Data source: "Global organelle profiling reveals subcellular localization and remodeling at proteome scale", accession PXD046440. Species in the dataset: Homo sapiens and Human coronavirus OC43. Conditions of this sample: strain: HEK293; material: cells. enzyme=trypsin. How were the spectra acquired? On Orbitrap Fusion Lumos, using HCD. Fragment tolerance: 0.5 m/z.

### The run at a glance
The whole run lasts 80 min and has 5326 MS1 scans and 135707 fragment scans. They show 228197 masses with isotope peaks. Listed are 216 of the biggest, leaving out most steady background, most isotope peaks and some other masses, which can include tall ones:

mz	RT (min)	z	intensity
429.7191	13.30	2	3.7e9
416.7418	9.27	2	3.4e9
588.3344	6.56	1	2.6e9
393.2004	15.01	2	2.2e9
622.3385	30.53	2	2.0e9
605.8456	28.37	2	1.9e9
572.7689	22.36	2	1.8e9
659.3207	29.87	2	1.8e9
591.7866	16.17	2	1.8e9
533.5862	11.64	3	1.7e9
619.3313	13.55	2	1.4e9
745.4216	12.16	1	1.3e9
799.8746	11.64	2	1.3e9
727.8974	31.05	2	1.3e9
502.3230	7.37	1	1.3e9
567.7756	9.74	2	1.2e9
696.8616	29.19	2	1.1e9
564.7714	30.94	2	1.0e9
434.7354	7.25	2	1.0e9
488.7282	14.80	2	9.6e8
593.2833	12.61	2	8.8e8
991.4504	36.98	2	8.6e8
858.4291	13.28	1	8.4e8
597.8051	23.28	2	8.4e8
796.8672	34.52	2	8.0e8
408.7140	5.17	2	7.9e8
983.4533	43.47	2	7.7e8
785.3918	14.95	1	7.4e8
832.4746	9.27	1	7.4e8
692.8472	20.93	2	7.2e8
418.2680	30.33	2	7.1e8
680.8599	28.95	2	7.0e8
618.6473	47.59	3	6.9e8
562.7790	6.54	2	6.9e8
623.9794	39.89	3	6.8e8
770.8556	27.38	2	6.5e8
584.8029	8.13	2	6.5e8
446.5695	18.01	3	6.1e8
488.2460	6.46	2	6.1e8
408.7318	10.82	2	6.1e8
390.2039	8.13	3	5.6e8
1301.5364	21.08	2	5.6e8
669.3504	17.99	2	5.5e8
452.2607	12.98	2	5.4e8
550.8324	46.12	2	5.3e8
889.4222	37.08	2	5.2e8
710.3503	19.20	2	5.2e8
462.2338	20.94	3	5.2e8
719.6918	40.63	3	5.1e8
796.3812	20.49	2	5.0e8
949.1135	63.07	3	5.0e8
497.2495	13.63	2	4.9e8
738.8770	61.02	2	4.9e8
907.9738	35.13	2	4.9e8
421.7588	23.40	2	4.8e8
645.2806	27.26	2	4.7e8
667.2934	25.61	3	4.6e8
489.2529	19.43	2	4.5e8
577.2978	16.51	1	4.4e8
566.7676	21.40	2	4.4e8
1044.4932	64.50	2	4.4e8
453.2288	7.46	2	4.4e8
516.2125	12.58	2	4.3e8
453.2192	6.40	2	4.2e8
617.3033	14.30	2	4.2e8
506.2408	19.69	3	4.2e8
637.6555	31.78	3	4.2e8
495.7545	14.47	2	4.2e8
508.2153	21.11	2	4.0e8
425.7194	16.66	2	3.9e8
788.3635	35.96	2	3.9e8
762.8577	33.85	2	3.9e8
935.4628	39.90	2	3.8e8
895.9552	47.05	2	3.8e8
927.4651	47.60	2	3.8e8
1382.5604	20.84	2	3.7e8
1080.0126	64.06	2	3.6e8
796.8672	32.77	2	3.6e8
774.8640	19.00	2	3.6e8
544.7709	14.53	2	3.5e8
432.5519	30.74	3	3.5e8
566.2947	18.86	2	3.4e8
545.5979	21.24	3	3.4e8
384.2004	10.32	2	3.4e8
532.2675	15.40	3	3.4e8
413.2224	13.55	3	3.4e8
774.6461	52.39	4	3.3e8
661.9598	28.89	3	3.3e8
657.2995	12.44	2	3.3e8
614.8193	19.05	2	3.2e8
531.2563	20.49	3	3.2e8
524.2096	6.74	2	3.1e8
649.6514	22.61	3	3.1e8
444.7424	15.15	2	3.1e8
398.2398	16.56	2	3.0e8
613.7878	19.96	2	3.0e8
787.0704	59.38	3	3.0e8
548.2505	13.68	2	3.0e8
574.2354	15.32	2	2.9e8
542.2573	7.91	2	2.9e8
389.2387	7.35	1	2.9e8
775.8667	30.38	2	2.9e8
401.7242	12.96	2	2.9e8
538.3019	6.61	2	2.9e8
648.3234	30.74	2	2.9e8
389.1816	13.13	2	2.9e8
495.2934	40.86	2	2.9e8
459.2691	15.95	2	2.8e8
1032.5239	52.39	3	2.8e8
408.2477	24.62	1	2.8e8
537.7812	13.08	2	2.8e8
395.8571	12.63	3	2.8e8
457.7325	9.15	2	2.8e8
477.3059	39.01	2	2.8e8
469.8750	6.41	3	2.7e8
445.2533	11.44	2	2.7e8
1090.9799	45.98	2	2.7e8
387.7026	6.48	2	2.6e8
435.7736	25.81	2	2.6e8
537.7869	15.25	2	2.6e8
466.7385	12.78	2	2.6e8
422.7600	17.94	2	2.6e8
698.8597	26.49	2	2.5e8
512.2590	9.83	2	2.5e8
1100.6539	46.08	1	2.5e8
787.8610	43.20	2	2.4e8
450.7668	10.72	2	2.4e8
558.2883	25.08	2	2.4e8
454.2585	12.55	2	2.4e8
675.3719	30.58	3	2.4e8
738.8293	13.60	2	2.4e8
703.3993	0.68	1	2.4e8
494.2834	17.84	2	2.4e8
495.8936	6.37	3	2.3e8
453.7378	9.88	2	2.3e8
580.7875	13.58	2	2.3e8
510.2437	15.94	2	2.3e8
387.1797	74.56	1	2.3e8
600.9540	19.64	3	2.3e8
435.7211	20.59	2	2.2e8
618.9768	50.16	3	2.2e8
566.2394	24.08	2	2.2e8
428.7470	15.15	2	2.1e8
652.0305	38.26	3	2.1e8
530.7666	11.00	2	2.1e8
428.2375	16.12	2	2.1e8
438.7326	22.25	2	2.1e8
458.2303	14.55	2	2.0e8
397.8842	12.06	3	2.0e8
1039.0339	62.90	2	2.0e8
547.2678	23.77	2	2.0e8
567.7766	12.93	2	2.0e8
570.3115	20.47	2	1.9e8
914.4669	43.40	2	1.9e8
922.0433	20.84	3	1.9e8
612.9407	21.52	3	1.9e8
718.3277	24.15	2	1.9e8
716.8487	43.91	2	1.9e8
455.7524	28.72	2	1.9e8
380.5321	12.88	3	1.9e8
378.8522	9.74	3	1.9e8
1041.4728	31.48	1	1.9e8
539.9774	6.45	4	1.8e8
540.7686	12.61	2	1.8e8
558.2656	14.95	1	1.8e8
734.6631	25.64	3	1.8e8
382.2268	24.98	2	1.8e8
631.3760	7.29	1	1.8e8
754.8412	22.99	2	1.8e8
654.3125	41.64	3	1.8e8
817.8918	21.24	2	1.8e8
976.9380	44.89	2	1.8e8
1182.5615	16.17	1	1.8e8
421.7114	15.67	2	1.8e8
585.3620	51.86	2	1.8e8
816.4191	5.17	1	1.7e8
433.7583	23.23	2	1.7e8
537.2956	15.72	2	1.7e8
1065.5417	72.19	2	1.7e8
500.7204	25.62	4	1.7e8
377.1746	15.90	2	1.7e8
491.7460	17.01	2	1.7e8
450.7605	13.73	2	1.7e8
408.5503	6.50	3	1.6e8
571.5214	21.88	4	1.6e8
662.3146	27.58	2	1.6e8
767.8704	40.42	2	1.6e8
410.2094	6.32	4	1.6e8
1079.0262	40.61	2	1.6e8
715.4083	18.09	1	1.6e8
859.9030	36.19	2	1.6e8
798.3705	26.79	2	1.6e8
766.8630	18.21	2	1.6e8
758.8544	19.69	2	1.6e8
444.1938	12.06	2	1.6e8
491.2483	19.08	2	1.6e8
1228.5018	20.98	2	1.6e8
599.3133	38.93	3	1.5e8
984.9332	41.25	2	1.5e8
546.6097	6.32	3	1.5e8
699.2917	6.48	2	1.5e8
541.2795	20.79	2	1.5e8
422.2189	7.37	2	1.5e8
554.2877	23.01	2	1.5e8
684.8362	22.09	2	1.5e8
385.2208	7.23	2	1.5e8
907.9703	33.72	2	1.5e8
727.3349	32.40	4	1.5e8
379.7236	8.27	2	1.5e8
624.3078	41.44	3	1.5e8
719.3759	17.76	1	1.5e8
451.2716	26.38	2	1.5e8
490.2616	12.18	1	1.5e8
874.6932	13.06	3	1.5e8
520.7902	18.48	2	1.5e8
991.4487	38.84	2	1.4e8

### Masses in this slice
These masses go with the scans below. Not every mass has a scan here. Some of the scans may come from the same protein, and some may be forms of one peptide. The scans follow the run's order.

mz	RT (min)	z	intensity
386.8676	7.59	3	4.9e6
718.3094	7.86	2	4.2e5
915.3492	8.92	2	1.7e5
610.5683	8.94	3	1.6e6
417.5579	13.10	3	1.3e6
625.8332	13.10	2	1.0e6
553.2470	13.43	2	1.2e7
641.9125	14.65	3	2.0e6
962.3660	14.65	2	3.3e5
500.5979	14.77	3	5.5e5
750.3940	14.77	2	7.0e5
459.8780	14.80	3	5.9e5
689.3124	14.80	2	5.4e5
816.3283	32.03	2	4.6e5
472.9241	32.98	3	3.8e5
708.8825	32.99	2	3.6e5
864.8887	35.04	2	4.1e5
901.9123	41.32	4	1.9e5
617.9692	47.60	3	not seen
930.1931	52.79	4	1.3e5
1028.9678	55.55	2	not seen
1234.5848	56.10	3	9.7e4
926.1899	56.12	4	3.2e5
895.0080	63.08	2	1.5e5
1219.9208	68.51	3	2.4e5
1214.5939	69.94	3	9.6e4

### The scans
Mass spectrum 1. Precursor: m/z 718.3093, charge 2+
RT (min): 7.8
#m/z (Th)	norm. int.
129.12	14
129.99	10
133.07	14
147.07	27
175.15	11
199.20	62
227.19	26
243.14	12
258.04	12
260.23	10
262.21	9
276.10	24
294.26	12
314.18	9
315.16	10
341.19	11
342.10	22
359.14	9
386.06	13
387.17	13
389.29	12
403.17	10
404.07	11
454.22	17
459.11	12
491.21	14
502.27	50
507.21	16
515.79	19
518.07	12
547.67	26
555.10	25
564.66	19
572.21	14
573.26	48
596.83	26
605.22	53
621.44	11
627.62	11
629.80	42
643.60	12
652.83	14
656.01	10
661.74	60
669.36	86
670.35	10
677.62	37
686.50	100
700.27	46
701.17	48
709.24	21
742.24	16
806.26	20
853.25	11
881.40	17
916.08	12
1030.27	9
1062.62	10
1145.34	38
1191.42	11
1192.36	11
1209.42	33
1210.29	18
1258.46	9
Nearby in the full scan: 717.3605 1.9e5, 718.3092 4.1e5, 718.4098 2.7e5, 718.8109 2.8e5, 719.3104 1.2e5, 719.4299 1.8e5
Best candidate: ILDC(+57.02)QNHTC(+57.02)M(+15.99)K
Confidence: 98%
Lower-ranked matches: none
Protein: NF-X1-type zinc finger protein NFXL1 (NFXL1, Q6ZNB6)
Peak labels: y_1-H2O at 129.12; y_1 at 147.07; a_2 at 199.20; b_2 at 227.19; y_2-H2O at 276.10; y_2 at 294.26; a_3 at 314.18; b_3 at 342.10; y_3 at 454.22; b_4 at 502.27; y_8++ at 547.67; y_4 at 555.10; y_9++ at 605.22; y_10++ at 661.74; precursor-H2O++ at 709.24; y_6 at 806.26; b_7 at 881.40; y_9-H2O at 1191.42; y_9 at 1209.42; y_9 isotope at 1210.29

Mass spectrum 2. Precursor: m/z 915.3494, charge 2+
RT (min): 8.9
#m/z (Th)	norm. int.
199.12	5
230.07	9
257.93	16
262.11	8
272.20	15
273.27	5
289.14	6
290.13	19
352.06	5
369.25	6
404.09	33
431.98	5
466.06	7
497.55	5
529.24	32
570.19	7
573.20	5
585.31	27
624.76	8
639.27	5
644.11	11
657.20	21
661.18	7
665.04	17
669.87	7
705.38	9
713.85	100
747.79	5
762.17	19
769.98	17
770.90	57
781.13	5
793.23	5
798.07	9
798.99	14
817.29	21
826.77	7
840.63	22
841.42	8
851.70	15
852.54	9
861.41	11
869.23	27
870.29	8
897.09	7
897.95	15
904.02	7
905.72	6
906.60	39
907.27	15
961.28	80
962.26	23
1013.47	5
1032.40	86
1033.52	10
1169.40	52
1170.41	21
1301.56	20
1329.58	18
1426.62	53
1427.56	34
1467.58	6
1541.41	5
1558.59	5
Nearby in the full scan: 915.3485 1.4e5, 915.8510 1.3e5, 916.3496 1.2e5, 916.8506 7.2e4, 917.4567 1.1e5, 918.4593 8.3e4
Best candidate: C(+57.02)ENPC(+57.02)HAGSC(+57.02)QPC(+57.02)PR
Confidence: 99%
Lower-ranked matches: none
Protein: NF-X1-type zinc finger protein NFXL1 (NFXL1, Q6ZNB6)
Peak labels: a_2 at 262.11; y_2 at 272.20; b_2 at 290.13; b_3 at 404.09; y_3 at 431.98; y_4 at 529.24; y_10++ at 585.31; y_5-H2O at 639.27; b_5-NH3 at 644.11; y_5 at 657.20; b_5 at 661.18; y_12++ at 713.85; y_13++ at 770.90; b_6-NH3 at 781.13; b_6 at 798.07; y_6 at 817.29; b_7 at 869.23; b_7 isotope at 870.29; precursor-H2O++ at 906.60; precursor-NH3++ at 907.27; y_8 at 961.28; y_8 isotope at 962.26; b_9 at 1013.47; y_9 at 1032.40; y_9 isotope at 1033.52; y_10 at 1169.40; y_10 isotope at 1170.41; b_11 at 1301.56; y_11 at 1329.58; y_12 at 1426.62; y_12 isotope at 1427.56; b_13-NH3 at 1541.41; b_13 at 1558.59

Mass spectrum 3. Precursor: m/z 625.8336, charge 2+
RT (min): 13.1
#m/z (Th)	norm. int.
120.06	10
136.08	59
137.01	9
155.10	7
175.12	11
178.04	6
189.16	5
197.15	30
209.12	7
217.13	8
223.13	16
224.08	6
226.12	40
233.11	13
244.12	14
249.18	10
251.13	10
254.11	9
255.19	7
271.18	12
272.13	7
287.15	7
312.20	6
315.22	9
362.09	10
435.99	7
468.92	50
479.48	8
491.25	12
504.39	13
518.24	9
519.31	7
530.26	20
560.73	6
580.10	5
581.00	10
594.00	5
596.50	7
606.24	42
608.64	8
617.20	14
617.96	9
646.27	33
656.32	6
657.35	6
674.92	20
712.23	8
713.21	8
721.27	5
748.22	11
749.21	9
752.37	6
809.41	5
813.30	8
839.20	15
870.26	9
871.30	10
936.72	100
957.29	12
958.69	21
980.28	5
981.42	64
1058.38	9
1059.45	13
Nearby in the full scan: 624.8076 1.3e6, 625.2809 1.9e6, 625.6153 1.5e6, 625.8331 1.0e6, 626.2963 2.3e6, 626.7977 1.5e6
Best candidate: ATAAPSGNGVHLR
Confidence: 99%
Lower-ranked matches: none
Protein: NF-X1-type zinc finger protein NFXL1 (NFXL1, Q6ZNB6)
Peak labels: b_2-H2O at 155.10; y_1 at 175.12; b_3-H2O at 226.12; b_3 at 244.12; y_2-NH3 at 271.18; a_4 at 287.15; b_4 at 315.22; y_9++ at 468.92; y_10++ at 504.39; y_7 at 752.37; b_10-NH3 at 809.41; y_8 at 839.20; y_9 at 936.72; b_12-NH3 at 1059.45

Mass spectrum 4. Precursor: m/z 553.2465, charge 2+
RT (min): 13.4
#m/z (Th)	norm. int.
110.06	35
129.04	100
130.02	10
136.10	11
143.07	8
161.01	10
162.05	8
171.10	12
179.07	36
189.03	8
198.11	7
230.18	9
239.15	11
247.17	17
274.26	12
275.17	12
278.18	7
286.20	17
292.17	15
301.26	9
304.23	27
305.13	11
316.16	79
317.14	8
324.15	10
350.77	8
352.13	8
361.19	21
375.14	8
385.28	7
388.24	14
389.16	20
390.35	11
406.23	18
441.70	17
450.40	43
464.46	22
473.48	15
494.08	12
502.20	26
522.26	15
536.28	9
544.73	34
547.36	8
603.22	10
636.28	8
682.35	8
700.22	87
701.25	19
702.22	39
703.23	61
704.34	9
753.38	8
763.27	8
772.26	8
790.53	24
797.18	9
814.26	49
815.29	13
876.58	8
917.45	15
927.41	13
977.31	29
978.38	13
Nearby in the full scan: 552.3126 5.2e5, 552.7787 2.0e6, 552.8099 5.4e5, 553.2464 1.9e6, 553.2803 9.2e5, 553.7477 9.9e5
Best candidate: KYNPTWHC(+57.02)
Confidence: 99%
Lower-ranked matches: none
Protein: Dynein light chain 1, cytoplasmic (DYNLL1, P63167) (or a close relative)
Peak labels: immonium H at 110.06; immonium Y at 136.10; y_1-H2O at 161.01; y_1 at 179.07; b_2-H2O at 274.26; b_2 at 292.17; y_2 at 316.16; y_5++ at 350.77; b_3-H2O at 388.24; b_3-NH3 at 389.16; b_3 at 406.23; y_3 at 502.20; precursor-H2O++ at 544.73; y_4 at 603.22; y_5 at 700.22; y_5 isotope at 701.25; b_6 at 790.53; y_6 at 814.26; y_6 isotope at 815.29; b_7 at 927.41; y_7 at 977.31; y_7 isotope at 978.38

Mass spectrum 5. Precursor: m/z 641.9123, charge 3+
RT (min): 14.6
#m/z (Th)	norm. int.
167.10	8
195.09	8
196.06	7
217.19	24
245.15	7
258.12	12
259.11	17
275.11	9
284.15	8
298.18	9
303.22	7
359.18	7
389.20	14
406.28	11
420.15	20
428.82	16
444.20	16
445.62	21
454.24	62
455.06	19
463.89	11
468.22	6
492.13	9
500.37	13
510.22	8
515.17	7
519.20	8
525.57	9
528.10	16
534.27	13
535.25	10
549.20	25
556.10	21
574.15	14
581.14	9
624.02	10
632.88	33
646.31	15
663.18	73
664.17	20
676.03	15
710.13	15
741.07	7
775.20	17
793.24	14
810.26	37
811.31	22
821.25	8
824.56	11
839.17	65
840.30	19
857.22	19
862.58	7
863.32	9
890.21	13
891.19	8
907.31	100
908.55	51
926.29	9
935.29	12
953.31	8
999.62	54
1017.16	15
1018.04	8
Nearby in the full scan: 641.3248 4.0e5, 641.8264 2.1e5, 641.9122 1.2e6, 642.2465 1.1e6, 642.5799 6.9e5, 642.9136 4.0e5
Best candidate: EM(+15.99)C(+57.02)HPGEC(+57.02)PFNC(+57.02)NQK
Confidence: 99%
Lower-ranked matches: none
Protein: NF-X1-type zinc finger protein NFXL1 (NFXL1, Q6ZNB6)
Peak labels: y_3++ at 195.09; y_2 at 275.11; y_3 at 389.20; b_7-H2O++ at 420.15; y_7++ at 454.24; y_8++ at 534.27; y_4 at 549.20; b_4-H2O at 556.10; b_4 at 574.15; y_5 at 663.18; y_5 isotope at 664.17; y_11++ at 676.03; b_6-H2O at 710.13; y_6-NH3 at 793.24; y_6 at 810.26; y_6 isotope at 811.31; b_7-H2O at 839.17; b_7-H2O isotope at 840.30; b_7 at 857.22; y_7 at 907.31; b_8 at 1017.16; b_8 isotope at 1018.04

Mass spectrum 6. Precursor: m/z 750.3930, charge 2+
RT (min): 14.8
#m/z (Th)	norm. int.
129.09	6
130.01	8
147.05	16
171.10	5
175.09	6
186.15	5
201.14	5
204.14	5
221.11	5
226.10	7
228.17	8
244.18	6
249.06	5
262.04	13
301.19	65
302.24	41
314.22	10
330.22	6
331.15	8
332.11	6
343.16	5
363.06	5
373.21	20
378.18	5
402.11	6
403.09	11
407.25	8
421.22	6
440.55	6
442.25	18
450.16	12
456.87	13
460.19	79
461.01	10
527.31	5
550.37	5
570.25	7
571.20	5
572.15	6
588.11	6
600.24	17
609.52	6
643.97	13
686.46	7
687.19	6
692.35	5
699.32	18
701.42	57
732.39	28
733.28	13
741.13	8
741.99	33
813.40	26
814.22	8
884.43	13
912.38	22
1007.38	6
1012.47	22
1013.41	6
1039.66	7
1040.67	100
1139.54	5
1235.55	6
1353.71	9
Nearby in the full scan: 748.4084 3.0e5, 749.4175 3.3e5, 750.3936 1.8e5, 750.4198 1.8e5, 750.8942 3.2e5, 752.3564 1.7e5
Best candidate: RSEGAVVNVQPTDK
Confidence: 99%
Lower-ranked matches: none
Protein: Immunoglobulin superfamily member 3 (IGSF3, O75054)
Peak labels: y_1-NH3 at 130.01; y_1 at 147.05; b_2-H2O at 226.10; b_2 at 244.18; y_2 at 262.04; y_3 at 363.06; b_3 at 373.21; a_4 at 402.11; b_9++ at 456.87; y_4 at 460.19; y_4 isotope at 461.01; y_5-H2O at 570.25; y_5 at 588.11; b_6 at 600.24; y_6 at 687.19; b_7 at 699.32; precursor-H2O++ at 741.13; b_8 at 813.40; b_8 isotope at 814.22; a_9 at 884.43; b_9 at 912.38; a_10 at 1012.47; b_10 at 1040.67; b_13 at 1353.71

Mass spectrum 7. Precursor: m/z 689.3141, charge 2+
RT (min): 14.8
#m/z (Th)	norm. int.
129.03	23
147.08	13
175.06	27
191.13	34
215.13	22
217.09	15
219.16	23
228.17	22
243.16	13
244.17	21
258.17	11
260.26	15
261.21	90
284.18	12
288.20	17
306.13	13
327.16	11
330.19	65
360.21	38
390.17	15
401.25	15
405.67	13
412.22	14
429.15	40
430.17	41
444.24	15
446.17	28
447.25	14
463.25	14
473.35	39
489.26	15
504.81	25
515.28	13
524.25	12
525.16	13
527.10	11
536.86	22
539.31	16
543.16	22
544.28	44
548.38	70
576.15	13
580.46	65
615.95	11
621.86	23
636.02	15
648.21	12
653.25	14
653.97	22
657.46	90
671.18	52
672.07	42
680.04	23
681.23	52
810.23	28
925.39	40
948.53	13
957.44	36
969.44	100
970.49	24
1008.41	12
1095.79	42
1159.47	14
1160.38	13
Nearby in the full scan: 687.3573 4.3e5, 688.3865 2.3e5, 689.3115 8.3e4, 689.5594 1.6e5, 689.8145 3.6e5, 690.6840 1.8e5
Best candidate: AFSM(+15.99)DEHNAALR
Confidence: 99%
Lower-ranked matches: none
Protein: G-protein coupled receptor family C group 5 member B (GPRC5B, Q9NZH0)
Peak labels: y_1 at 175.06; a_2 at 191.13; b_2 at 219.16; y_2 at 288.20; b_3 at 306.13; y_7++ at 405.67; y_4-H2O at 412.22; y_4 at 430.17; y_8++ at 463.25; y_5 at 544.28; y_10++ at 580.46; y_11++ at 653.97; y_6 at 681.23; y_7 at 810.23; y_8 at 925.39; y_10 at 1159.47; y_10 isotope at 1160.38

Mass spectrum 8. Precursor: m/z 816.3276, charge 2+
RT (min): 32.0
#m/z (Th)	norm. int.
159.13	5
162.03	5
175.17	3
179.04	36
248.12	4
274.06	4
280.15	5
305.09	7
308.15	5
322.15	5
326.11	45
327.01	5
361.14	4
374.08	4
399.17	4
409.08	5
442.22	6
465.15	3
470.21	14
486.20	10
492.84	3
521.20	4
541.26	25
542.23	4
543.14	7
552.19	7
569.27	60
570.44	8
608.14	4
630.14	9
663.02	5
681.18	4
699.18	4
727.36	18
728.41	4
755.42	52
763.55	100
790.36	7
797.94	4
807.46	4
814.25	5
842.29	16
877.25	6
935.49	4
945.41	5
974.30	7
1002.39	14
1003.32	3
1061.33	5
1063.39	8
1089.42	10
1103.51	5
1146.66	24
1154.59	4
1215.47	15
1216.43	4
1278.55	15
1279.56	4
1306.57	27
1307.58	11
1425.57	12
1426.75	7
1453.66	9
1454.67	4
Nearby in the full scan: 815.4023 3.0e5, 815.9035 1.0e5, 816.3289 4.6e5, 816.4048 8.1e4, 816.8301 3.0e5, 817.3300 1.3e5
Best candidate: RNQAVWSC(+57.02)SGC(+57.02)FC(+57.02)
Confidence: 99%
Lower-ranked matches: none
Protein: NF-X1-type zinc finger protein NFXL1 (NFXL1, Q6ZNB6)
Peak labels: immonium W at 159.13; y_1 at 179.04; y_2-H2O at 308.15; y_2 at 326.11; b_3 at 399.17; a_4 at 442.22; b_4 at 470.21; y_3 at 486.20; a_5 at 541.26; y_4 at 543.14; b_5-NH3 at 552.19; b_5 at 569.27; b_5 isotope at 570.44; y_5 at 630.14; b_12++ or a_6 at 727.36; b_6 at 755.42; y_6 at 790.36; precursor-H2O++ at 807.46; b_7 at 842.29; y_7 at 877.25; b_8 at 1002.39; b_8 isotope at 1003.32; y_8 at 1063.39; b_9 at 1089.42; b_10 at 1146.66; y_10-H2O at 1215.47; y_10-H2O isotope at 1216.43; a_11 at 1278.55; b_11 at 1306.57; b_11 isotope at 1307.58; a_12 at 1425.57; b_12 at 1453.66; b_12 isotope at 1454.67

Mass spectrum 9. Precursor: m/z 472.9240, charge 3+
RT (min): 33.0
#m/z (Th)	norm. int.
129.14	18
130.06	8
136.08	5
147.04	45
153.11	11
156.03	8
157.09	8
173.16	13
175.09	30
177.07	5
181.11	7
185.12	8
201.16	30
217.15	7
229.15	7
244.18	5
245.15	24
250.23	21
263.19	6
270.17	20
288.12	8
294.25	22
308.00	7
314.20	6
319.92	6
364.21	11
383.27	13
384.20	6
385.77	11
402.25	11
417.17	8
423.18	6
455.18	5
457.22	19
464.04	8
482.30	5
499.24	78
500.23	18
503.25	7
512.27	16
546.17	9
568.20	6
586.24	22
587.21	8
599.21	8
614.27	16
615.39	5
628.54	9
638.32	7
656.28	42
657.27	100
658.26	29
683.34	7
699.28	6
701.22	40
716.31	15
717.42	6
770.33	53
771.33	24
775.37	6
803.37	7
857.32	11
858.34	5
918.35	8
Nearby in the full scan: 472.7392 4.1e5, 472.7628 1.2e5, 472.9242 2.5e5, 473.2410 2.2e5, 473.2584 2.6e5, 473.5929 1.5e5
Best candidate: RLLESGFDPNIR
Confidence: 99%
Lower-ranked matches: none
Protein: Ankyrin repeat domain-containing protein 46 (ANKRD46, Q86W74)
Peak labels: a_1 at 129.14; y_1-H2O at 157.09; y_1 at 175.09; y_4++ at 250.23; b_2 at 270.17; y_2 at 288.12; b_3 at 383.27; y_3 at 402.25; y_4-NH3 at 482.30; y_4 at 499.24; y_4 isotope at 500.23; b_4 at 512.27; b_5 at 599.21; y_5 at 614.27; y_5 isotope at 615.39; b_6-H2O at 638.32; b_6 at 656.28; b_7 at 803.37; b_8 at 918.35

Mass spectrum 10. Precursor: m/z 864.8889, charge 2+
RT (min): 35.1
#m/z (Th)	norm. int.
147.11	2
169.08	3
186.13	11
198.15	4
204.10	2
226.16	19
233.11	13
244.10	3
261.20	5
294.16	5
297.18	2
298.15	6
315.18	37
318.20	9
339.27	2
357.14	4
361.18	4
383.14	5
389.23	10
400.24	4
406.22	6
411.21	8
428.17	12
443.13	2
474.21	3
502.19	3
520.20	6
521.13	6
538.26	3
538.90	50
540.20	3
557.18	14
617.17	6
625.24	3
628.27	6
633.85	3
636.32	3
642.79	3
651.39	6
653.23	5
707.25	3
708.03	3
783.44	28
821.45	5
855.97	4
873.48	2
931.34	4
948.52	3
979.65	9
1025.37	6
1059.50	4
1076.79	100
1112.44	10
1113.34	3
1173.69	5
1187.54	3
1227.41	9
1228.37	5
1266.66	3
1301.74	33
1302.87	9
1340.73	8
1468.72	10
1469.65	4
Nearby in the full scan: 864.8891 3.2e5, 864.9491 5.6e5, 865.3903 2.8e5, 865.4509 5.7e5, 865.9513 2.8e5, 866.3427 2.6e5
Best candidate: PYGALDSGFNSVDSGDK
Confidence: 98%
Lower-ranked matches: none
Protein: DISP complex protein LRCH3 (LRCH3, Q96II8)
Peak labels: y_1 at 147.11; a_2 at 233.11; b_2 at 261.20; b_3 at 318.20; a_4 at 361.18; b_4 at 389.23; y_4 at 406.22; y_8++ at 411.21; a_5 at 474.21; b_5 at 502.19; y_11++ at 557.18; b_6 at 617.17; y_7 at 707.25; y_8 at 821.45; precursor-H2O++ at 855.97; y_10 at 1025.37; y_11 at 1112.44; y_11 isotope at 1113.34; y_12 at 1227.41; y_12 isotope at 1228.37; y_13 at 1340.73; y_15 at 1468.72; y_15 isotope at 1469.65

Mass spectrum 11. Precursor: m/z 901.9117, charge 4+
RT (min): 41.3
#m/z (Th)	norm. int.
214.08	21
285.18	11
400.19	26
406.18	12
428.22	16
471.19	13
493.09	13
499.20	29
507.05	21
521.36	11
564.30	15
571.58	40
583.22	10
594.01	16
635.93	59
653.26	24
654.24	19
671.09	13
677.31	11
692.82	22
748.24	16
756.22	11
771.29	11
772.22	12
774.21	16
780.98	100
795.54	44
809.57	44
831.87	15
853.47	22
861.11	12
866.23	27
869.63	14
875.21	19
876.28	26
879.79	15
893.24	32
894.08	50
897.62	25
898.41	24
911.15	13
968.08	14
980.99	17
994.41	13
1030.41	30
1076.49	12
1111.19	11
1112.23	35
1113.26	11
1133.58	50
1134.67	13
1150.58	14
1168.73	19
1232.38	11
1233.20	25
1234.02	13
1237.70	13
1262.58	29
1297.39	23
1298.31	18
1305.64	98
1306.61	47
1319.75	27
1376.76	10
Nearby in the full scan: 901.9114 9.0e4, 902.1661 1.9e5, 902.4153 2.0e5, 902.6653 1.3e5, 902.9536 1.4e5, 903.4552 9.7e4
Best candidate: RPLGFGSC(+57.02)HEELYSSRPYGALDSGFNSVDSGDK
Confidence: 90%
Lower-ranked matches: none
Protein: DISP complex protein LRCH3 (LRCH3, Q96II8)
Peak labels: y_4 at 406.18; b_9++ at 507.05; y_5 at 521.36; b_10++ or b_5 at 571.58; b_11++ at 635.93; y_13++ at 671.09; b_13++ at 774.21; b_22+++ at 831.87; b_15++ or b_23+++ at 861.11; precursor-H2O++++ at 897.62; b_9-H2O at 994.41; y_20++ at 1030.41; y_24++ at 1297.39

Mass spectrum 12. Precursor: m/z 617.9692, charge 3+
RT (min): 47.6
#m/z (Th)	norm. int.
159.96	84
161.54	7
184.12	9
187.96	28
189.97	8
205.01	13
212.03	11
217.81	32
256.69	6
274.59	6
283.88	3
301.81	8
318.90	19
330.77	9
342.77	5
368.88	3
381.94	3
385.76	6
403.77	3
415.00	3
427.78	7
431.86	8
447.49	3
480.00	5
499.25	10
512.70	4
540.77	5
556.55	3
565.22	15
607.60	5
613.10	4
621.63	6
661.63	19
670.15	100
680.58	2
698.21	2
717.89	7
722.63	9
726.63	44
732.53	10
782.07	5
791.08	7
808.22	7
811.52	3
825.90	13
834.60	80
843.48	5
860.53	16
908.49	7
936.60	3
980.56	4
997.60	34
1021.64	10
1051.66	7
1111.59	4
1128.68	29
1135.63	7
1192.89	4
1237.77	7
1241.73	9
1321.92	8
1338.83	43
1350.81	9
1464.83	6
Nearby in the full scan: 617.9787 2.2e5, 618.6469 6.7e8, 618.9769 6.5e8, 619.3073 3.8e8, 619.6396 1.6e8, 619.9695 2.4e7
Best candidate: M(+15.99)GPLQGDGGPALGGADVAPR
Confidence: 45%
Lower-ranked matches: WRRMYVGEC(+57.02)QGPGVR picked at isotope +1 5%
Another sequence also explains some of the peaks.
Protein: Transient receptor potential cation channel subfamily V member 6 (TRPV6, Q9H1D0), if the peptide is right
Peak labels (first sequence): b_2 at 205.01; b_11++ at 499.25; y_12++ at 540.77; b_7-NH3 at 698.21; b_18-H2O++ at 782.07; b_18++ at 791.08; b_11 at 997.60

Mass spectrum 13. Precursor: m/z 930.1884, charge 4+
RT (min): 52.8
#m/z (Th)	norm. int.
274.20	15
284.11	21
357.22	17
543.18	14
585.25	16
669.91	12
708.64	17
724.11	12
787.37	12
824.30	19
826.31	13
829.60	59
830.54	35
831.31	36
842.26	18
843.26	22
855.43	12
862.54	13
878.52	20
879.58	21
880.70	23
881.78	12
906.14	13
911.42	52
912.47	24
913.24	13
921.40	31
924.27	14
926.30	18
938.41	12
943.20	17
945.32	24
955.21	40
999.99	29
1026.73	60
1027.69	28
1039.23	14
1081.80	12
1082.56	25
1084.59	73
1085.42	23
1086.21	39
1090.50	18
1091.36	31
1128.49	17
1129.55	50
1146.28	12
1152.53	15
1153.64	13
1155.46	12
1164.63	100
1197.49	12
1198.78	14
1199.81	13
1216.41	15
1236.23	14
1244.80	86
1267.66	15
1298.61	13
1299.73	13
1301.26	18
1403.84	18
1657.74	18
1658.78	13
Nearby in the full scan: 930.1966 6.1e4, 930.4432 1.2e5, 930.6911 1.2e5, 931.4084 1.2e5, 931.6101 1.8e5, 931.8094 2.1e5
Best candidate: SQHTDDSALC(+57.02)M(+15.99)SLSGLNQVGC(+57.02)AATLPHSSAFTPLK
Confidence: 90%
Lower-ranked matches: none
Protein: DISP complex protein LRCH3 (LRCH3, Q96II8)
Peak labels: y_3 at 357.22; b_8-H2O at 824.30; y_16++ at 829.60; b_8 at 842.26; b_9-NH3 at 938.41; y_18++ at 943.20; b_9 at 955.21; y_19++ at 999.99; y_10 at 1084.59; y_10 isotope at 1085.42; y_22++ at 1128.49; y_11 at 1197.49; y_12 at 1298.61; y_12 isotope at 1299.73; y_16 at 1657.74; y_16 isotope at 1658.78

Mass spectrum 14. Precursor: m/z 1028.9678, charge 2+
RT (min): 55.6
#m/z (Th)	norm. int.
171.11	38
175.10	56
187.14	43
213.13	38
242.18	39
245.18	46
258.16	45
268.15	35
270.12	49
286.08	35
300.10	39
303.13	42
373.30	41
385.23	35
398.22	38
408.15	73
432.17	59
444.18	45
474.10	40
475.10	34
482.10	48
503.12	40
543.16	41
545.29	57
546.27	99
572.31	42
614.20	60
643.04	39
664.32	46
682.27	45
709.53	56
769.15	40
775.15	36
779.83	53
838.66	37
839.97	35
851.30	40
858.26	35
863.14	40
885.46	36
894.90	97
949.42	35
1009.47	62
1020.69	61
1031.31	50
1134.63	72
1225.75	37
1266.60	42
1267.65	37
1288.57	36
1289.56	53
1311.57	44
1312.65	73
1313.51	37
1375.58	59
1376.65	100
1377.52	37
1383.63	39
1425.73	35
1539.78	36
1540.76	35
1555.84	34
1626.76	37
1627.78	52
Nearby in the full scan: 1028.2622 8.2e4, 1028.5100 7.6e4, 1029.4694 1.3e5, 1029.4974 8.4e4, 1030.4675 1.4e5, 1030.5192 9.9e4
Best candidate: GPDPDSLSSQFM(+15.99)AYIEQR
Confidence: 98%
Lower-ranked matches: none
Protein: DISP complex protein LRCH3 (LRCH3, Q96II8)
Peak labels: y_1 at 175.10; a_3 at 242.18; b_3 at 270.12; y_2 at 303.13; y_3 at 432.17; b_5 at 482.10; y_4 at 545.29; b_7-H2O at 664.32; b_7 at 682.27; y_10 at 1288.57; y_11 at 1375.58

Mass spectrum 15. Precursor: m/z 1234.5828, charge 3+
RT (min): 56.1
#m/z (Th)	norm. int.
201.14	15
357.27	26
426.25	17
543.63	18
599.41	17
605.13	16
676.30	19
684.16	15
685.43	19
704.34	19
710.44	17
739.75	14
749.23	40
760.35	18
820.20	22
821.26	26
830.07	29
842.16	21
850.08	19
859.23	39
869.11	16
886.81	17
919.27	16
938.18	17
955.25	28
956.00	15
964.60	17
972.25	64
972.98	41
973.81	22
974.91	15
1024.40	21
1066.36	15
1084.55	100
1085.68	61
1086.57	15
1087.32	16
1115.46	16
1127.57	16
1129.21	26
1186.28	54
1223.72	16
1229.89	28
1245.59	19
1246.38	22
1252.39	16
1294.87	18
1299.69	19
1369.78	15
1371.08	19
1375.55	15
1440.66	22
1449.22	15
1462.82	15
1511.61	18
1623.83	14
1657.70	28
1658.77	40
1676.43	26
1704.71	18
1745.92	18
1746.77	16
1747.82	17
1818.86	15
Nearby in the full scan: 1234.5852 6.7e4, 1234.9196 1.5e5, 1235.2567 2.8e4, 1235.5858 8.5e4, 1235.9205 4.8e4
Against scan 13, this peptide measures about 16.00 Da lighter. The peaks in common include that scan's b_8, b_9, y_3, y_10 and y_16.
Best candidate: SQHTDDSALC(+57.02)MSLSGLNQVGC(+57.02)AATLPHSSAFTPLK
Confidence: 90%
Lower-ranked matches: none
Protein: DISP complex protein LRCH3 (LRCH3, Q96II8)
Peak labels: y_3 at 357.27; y_11++ at 599.41; y_5 at 605.13; y_6 at 676.30; b_6 at 684.16; y_13++ at 685.43; b_8 at 842.16; b_9-NH3 at 938.18; b_9 at 955.25; b_18++ at 972.98; y_10-H2O at 1066.36; y_10 at 1084.55; y_10 isotope at 1085.68; a_10 at 1087.32; b_10 at 1115.46; b_34+++ at 1186.28; b_11 at 1246.38; y_13 at 1369.78; y_14 at 1440.66; y_16 at 1657.70

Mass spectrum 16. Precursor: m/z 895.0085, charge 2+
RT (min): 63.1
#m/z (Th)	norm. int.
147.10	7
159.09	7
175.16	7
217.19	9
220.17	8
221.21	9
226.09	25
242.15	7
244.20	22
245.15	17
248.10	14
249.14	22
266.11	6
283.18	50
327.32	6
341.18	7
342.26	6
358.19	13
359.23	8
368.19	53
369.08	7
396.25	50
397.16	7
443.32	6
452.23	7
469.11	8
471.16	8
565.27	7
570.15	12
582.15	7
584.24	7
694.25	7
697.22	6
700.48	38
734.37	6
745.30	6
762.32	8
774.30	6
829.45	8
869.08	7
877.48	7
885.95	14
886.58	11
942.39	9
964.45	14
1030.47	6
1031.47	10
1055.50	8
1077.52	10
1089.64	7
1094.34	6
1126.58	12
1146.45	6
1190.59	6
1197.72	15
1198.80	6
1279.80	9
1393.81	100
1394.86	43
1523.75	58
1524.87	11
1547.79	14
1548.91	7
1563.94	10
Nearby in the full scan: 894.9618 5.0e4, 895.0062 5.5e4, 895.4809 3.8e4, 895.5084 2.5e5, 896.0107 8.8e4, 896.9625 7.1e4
Best candidate: KIPFIILSEEFIDPK
Confidence: 90%
Lower-ranked matches: PQGIPVAALLEPDEVLK 5%
Another sequence also explains some of the peaks.
Protein: Vang-like protein 1 (VANGL1, Q8TAA9)
Peak labels (first sequence): y_1 at 147.10; y_2-H2O at 226.09; b_2 at 242.15; y_2 at 244.20; y_3-H2O at 341.18; b_4-NH3 at 469.11; b_5-NH3 at 582.15; b_6-H2O at 694.25; y_7 at 877.48; precursor-H2O++ at 885.95; y_8 at 964.45; y_9 at 1077.52; y_10 at 1190.59; y_13 at 1547.79; y_13 isotope at 1548.91

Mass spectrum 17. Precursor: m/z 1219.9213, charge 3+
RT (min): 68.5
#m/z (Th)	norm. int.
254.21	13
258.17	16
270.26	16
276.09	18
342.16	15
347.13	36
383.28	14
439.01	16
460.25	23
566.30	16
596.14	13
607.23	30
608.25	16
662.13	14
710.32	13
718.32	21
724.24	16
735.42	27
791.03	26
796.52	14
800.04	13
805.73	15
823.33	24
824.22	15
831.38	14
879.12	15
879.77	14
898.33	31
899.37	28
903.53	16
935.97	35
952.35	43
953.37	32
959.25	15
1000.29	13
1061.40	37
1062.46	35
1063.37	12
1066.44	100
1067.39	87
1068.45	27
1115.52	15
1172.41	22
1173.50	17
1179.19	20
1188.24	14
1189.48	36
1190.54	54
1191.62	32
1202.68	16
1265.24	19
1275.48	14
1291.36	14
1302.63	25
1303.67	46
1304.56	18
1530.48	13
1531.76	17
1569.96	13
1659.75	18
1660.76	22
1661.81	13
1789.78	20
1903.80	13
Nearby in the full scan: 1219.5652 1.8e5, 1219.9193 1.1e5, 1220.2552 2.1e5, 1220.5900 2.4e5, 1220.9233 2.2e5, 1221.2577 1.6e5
Best candidate: IRLPDEVENPGMNSGM(+15.99)LEEDLIQYYQFLAEK
Confidence: 55%
Lower-ranked matches: IRLPDEVENPGM(+15.99)NSGMLEEDLIQYYQFLAEK 45%
The doubt is over which residue is modified.
Protein: Protein sel-1 homolog 1 (SEL1L, Q9UBV2)
Peak labels (first sequence): y_2 at 276.09; y_3 at 347.13; b_3 at 383.28; y_4 at 460.25; y_5 at 607.23; y_6-NH3 at 718.32; b_6 at 724.24; y_6 at 735.42; b_15-H2O++ at 796.52; b_15++ at 805.73; b_7 at 823.33; b_7 isotope at 824.22; b_16++ at 879.12; y_7 at 898.33; b_8 at 952.35; b_8 isotope at 953.37; b_18++ at 1000.29; y_8 at 1061.40; b_9 at 1066.44; y_9-NH3 at 1172.41; y_9-NH3 isotope at 1173.50; y_9 at 1189.48; y_10 at 1302.63; y_13 at 1659.75; y_13 isotope at 1660.76

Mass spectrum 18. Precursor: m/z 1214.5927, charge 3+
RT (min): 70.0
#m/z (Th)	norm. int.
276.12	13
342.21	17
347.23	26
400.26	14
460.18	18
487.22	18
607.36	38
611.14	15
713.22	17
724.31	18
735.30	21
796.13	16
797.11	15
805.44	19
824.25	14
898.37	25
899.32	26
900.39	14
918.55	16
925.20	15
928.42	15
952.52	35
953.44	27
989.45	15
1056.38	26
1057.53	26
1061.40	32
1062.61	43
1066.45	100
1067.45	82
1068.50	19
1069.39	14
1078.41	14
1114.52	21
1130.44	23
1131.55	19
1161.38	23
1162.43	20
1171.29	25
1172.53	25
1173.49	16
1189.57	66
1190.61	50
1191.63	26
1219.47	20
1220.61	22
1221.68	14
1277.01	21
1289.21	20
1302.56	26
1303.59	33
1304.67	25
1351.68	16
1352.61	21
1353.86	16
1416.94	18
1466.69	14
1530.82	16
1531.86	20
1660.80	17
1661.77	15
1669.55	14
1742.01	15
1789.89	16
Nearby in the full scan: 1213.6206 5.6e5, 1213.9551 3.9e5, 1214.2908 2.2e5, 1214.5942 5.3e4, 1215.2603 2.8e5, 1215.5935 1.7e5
Best candidate: IRLPDEVENPGMNSGMLEEDLIQYYQFLAEK
Confidence: 99%
Lower-ranked matches: none
Protein: Protein sel-1 homolog 1 (SEL1L, Q9UBV2)
Peak labels: y_2 at 276.12; y_3 at 347.23; y_4 at 460.18; y_5 at 607.36; b_11++ at 611.14; b_6 at 724.31; y_6 at 735.30; b_15++ or b_7-H2O at 805.44; y_7 at 898.37; b_17-H2O++ at 918.55; b_8 at 952.52; b_8 isotope at 953.44; b_19++ at 1056.38; y_8 at 1061.40; b_9 at 1066.45; b_9 isotope at 1067.45; y_9-NH3 at 1172.53; y_9-NH3 isotope at 1173.49; y_9 at 1189.57; y_9 isotope at 1190.61; b_11 at 1220.61; b_11 isotope at 1221.68; y_10 at 1302.56; b_12 at 1351.68; y_12 at 1530.82

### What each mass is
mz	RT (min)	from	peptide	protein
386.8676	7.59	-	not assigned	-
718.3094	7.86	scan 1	ILDC(+57.02)QNHTC(+57.02)M(+15.99)K	NFXL1
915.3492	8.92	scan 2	C(+57.02)ENPC(+57.02)HAGSC(+57.02)QPC(+57.02)PR	NFXL1
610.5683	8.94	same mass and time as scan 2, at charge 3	C(+57.02)ENPC(+57.02)HAGSC(+57.02)QPC(+57.02)PR	NFXL1
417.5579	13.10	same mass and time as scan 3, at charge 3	ATAAPSGNGVHLR	NFXL1
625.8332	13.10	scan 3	ATAAPSGNGVHLR	NFXL1
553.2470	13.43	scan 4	KYNPTWHC(+57.02)	DYNLL1 (or a close relative)
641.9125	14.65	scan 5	EM(+15.99)C(+57.02)HPGEC(+57.02)PFNC(+57.02)NQK	NFXL1
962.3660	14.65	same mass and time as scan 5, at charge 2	EM(+15.99)C(+57.02)HPGEC(+57.02)PFNC(+57.02)NQK	NFXL1
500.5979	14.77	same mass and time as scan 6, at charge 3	RSEGAVVNVQPTDK	IGSF3
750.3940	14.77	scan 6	RSEGAVVNVQPTDK	IGSF3
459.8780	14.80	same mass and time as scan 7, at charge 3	AFSM(+15.99)DEHNAALR	GPRC5B
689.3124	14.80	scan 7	AFSM(+15.99)DEHNAALR	GPRC5B
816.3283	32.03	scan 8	RNQAVWSC(+57.02)SGC(+57.02)FC(+57.02)	NFXL1
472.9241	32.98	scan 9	RLLESGFDPNIR	ANKRD46
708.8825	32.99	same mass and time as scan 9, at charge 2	RLLESGFDPNIR	ANKRD46
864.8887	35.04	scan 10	PYGALDSGFNSVDSGDK	LRCH3
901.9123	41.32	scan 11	RPLGFGSC(+57.02)HEELYSSRPYGALDSGFNSVDSGDK	LRCH3
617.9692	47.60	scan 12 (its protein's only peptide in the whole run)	M(+15.99)GPLQGDGGPALGGADVAPR (only a guess)	TRPV6, if the peptide is right (rests on one peptide)
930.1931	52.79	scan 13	SQHTDDSALC(+57.02)M(+15.99)SLSGLNQVGC(+57.02)AATLPHSSAFTPLK	LRCH3
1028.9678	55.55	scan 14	GPDPDSLSSQFM(+15.99)AYIEQR	LRCH3
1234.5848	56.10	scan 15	SQHTDDSALC(+57.02)MSLSGLNQVGC(+57.02)AATLPHSSAFTPLK	LRCH3
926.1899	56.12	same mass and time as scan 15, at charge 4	SQHTDDSALC(+57.02)MSLSGLNQVGC(+57.02)AATLPHSSAFTPLK	LRCH3
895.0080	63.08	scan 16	KIPFIILSEEFIDPK	VANGL1
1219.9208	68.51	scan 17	IRLPDEVENPGMNSGM(+15.99)LEEDLIQYYQFLAEK (site uncertain)	SEL1L
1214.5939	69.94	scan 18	IRLPDEVENPGMNSGMLEEDLIQYYQFLAEK	SEL1L

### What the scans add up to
- Scans 1, 2, 3, 5 and 8: 5 peptides of NF-X1-type zinc finger protein NFXL1 (NFXL1, Q6ZNB6). These scans cover residues 19-31, 169-181, 323-337, 667-677 and 781-795 of its 911 residues.
- Scans 10, 11, 13, 14 and 15: 4 peptides of DISP complex protein LRCH3 (LRCH3, Q96II8). These scans cover residues 289-321, 395-412 and 538-572 of its 777 residues.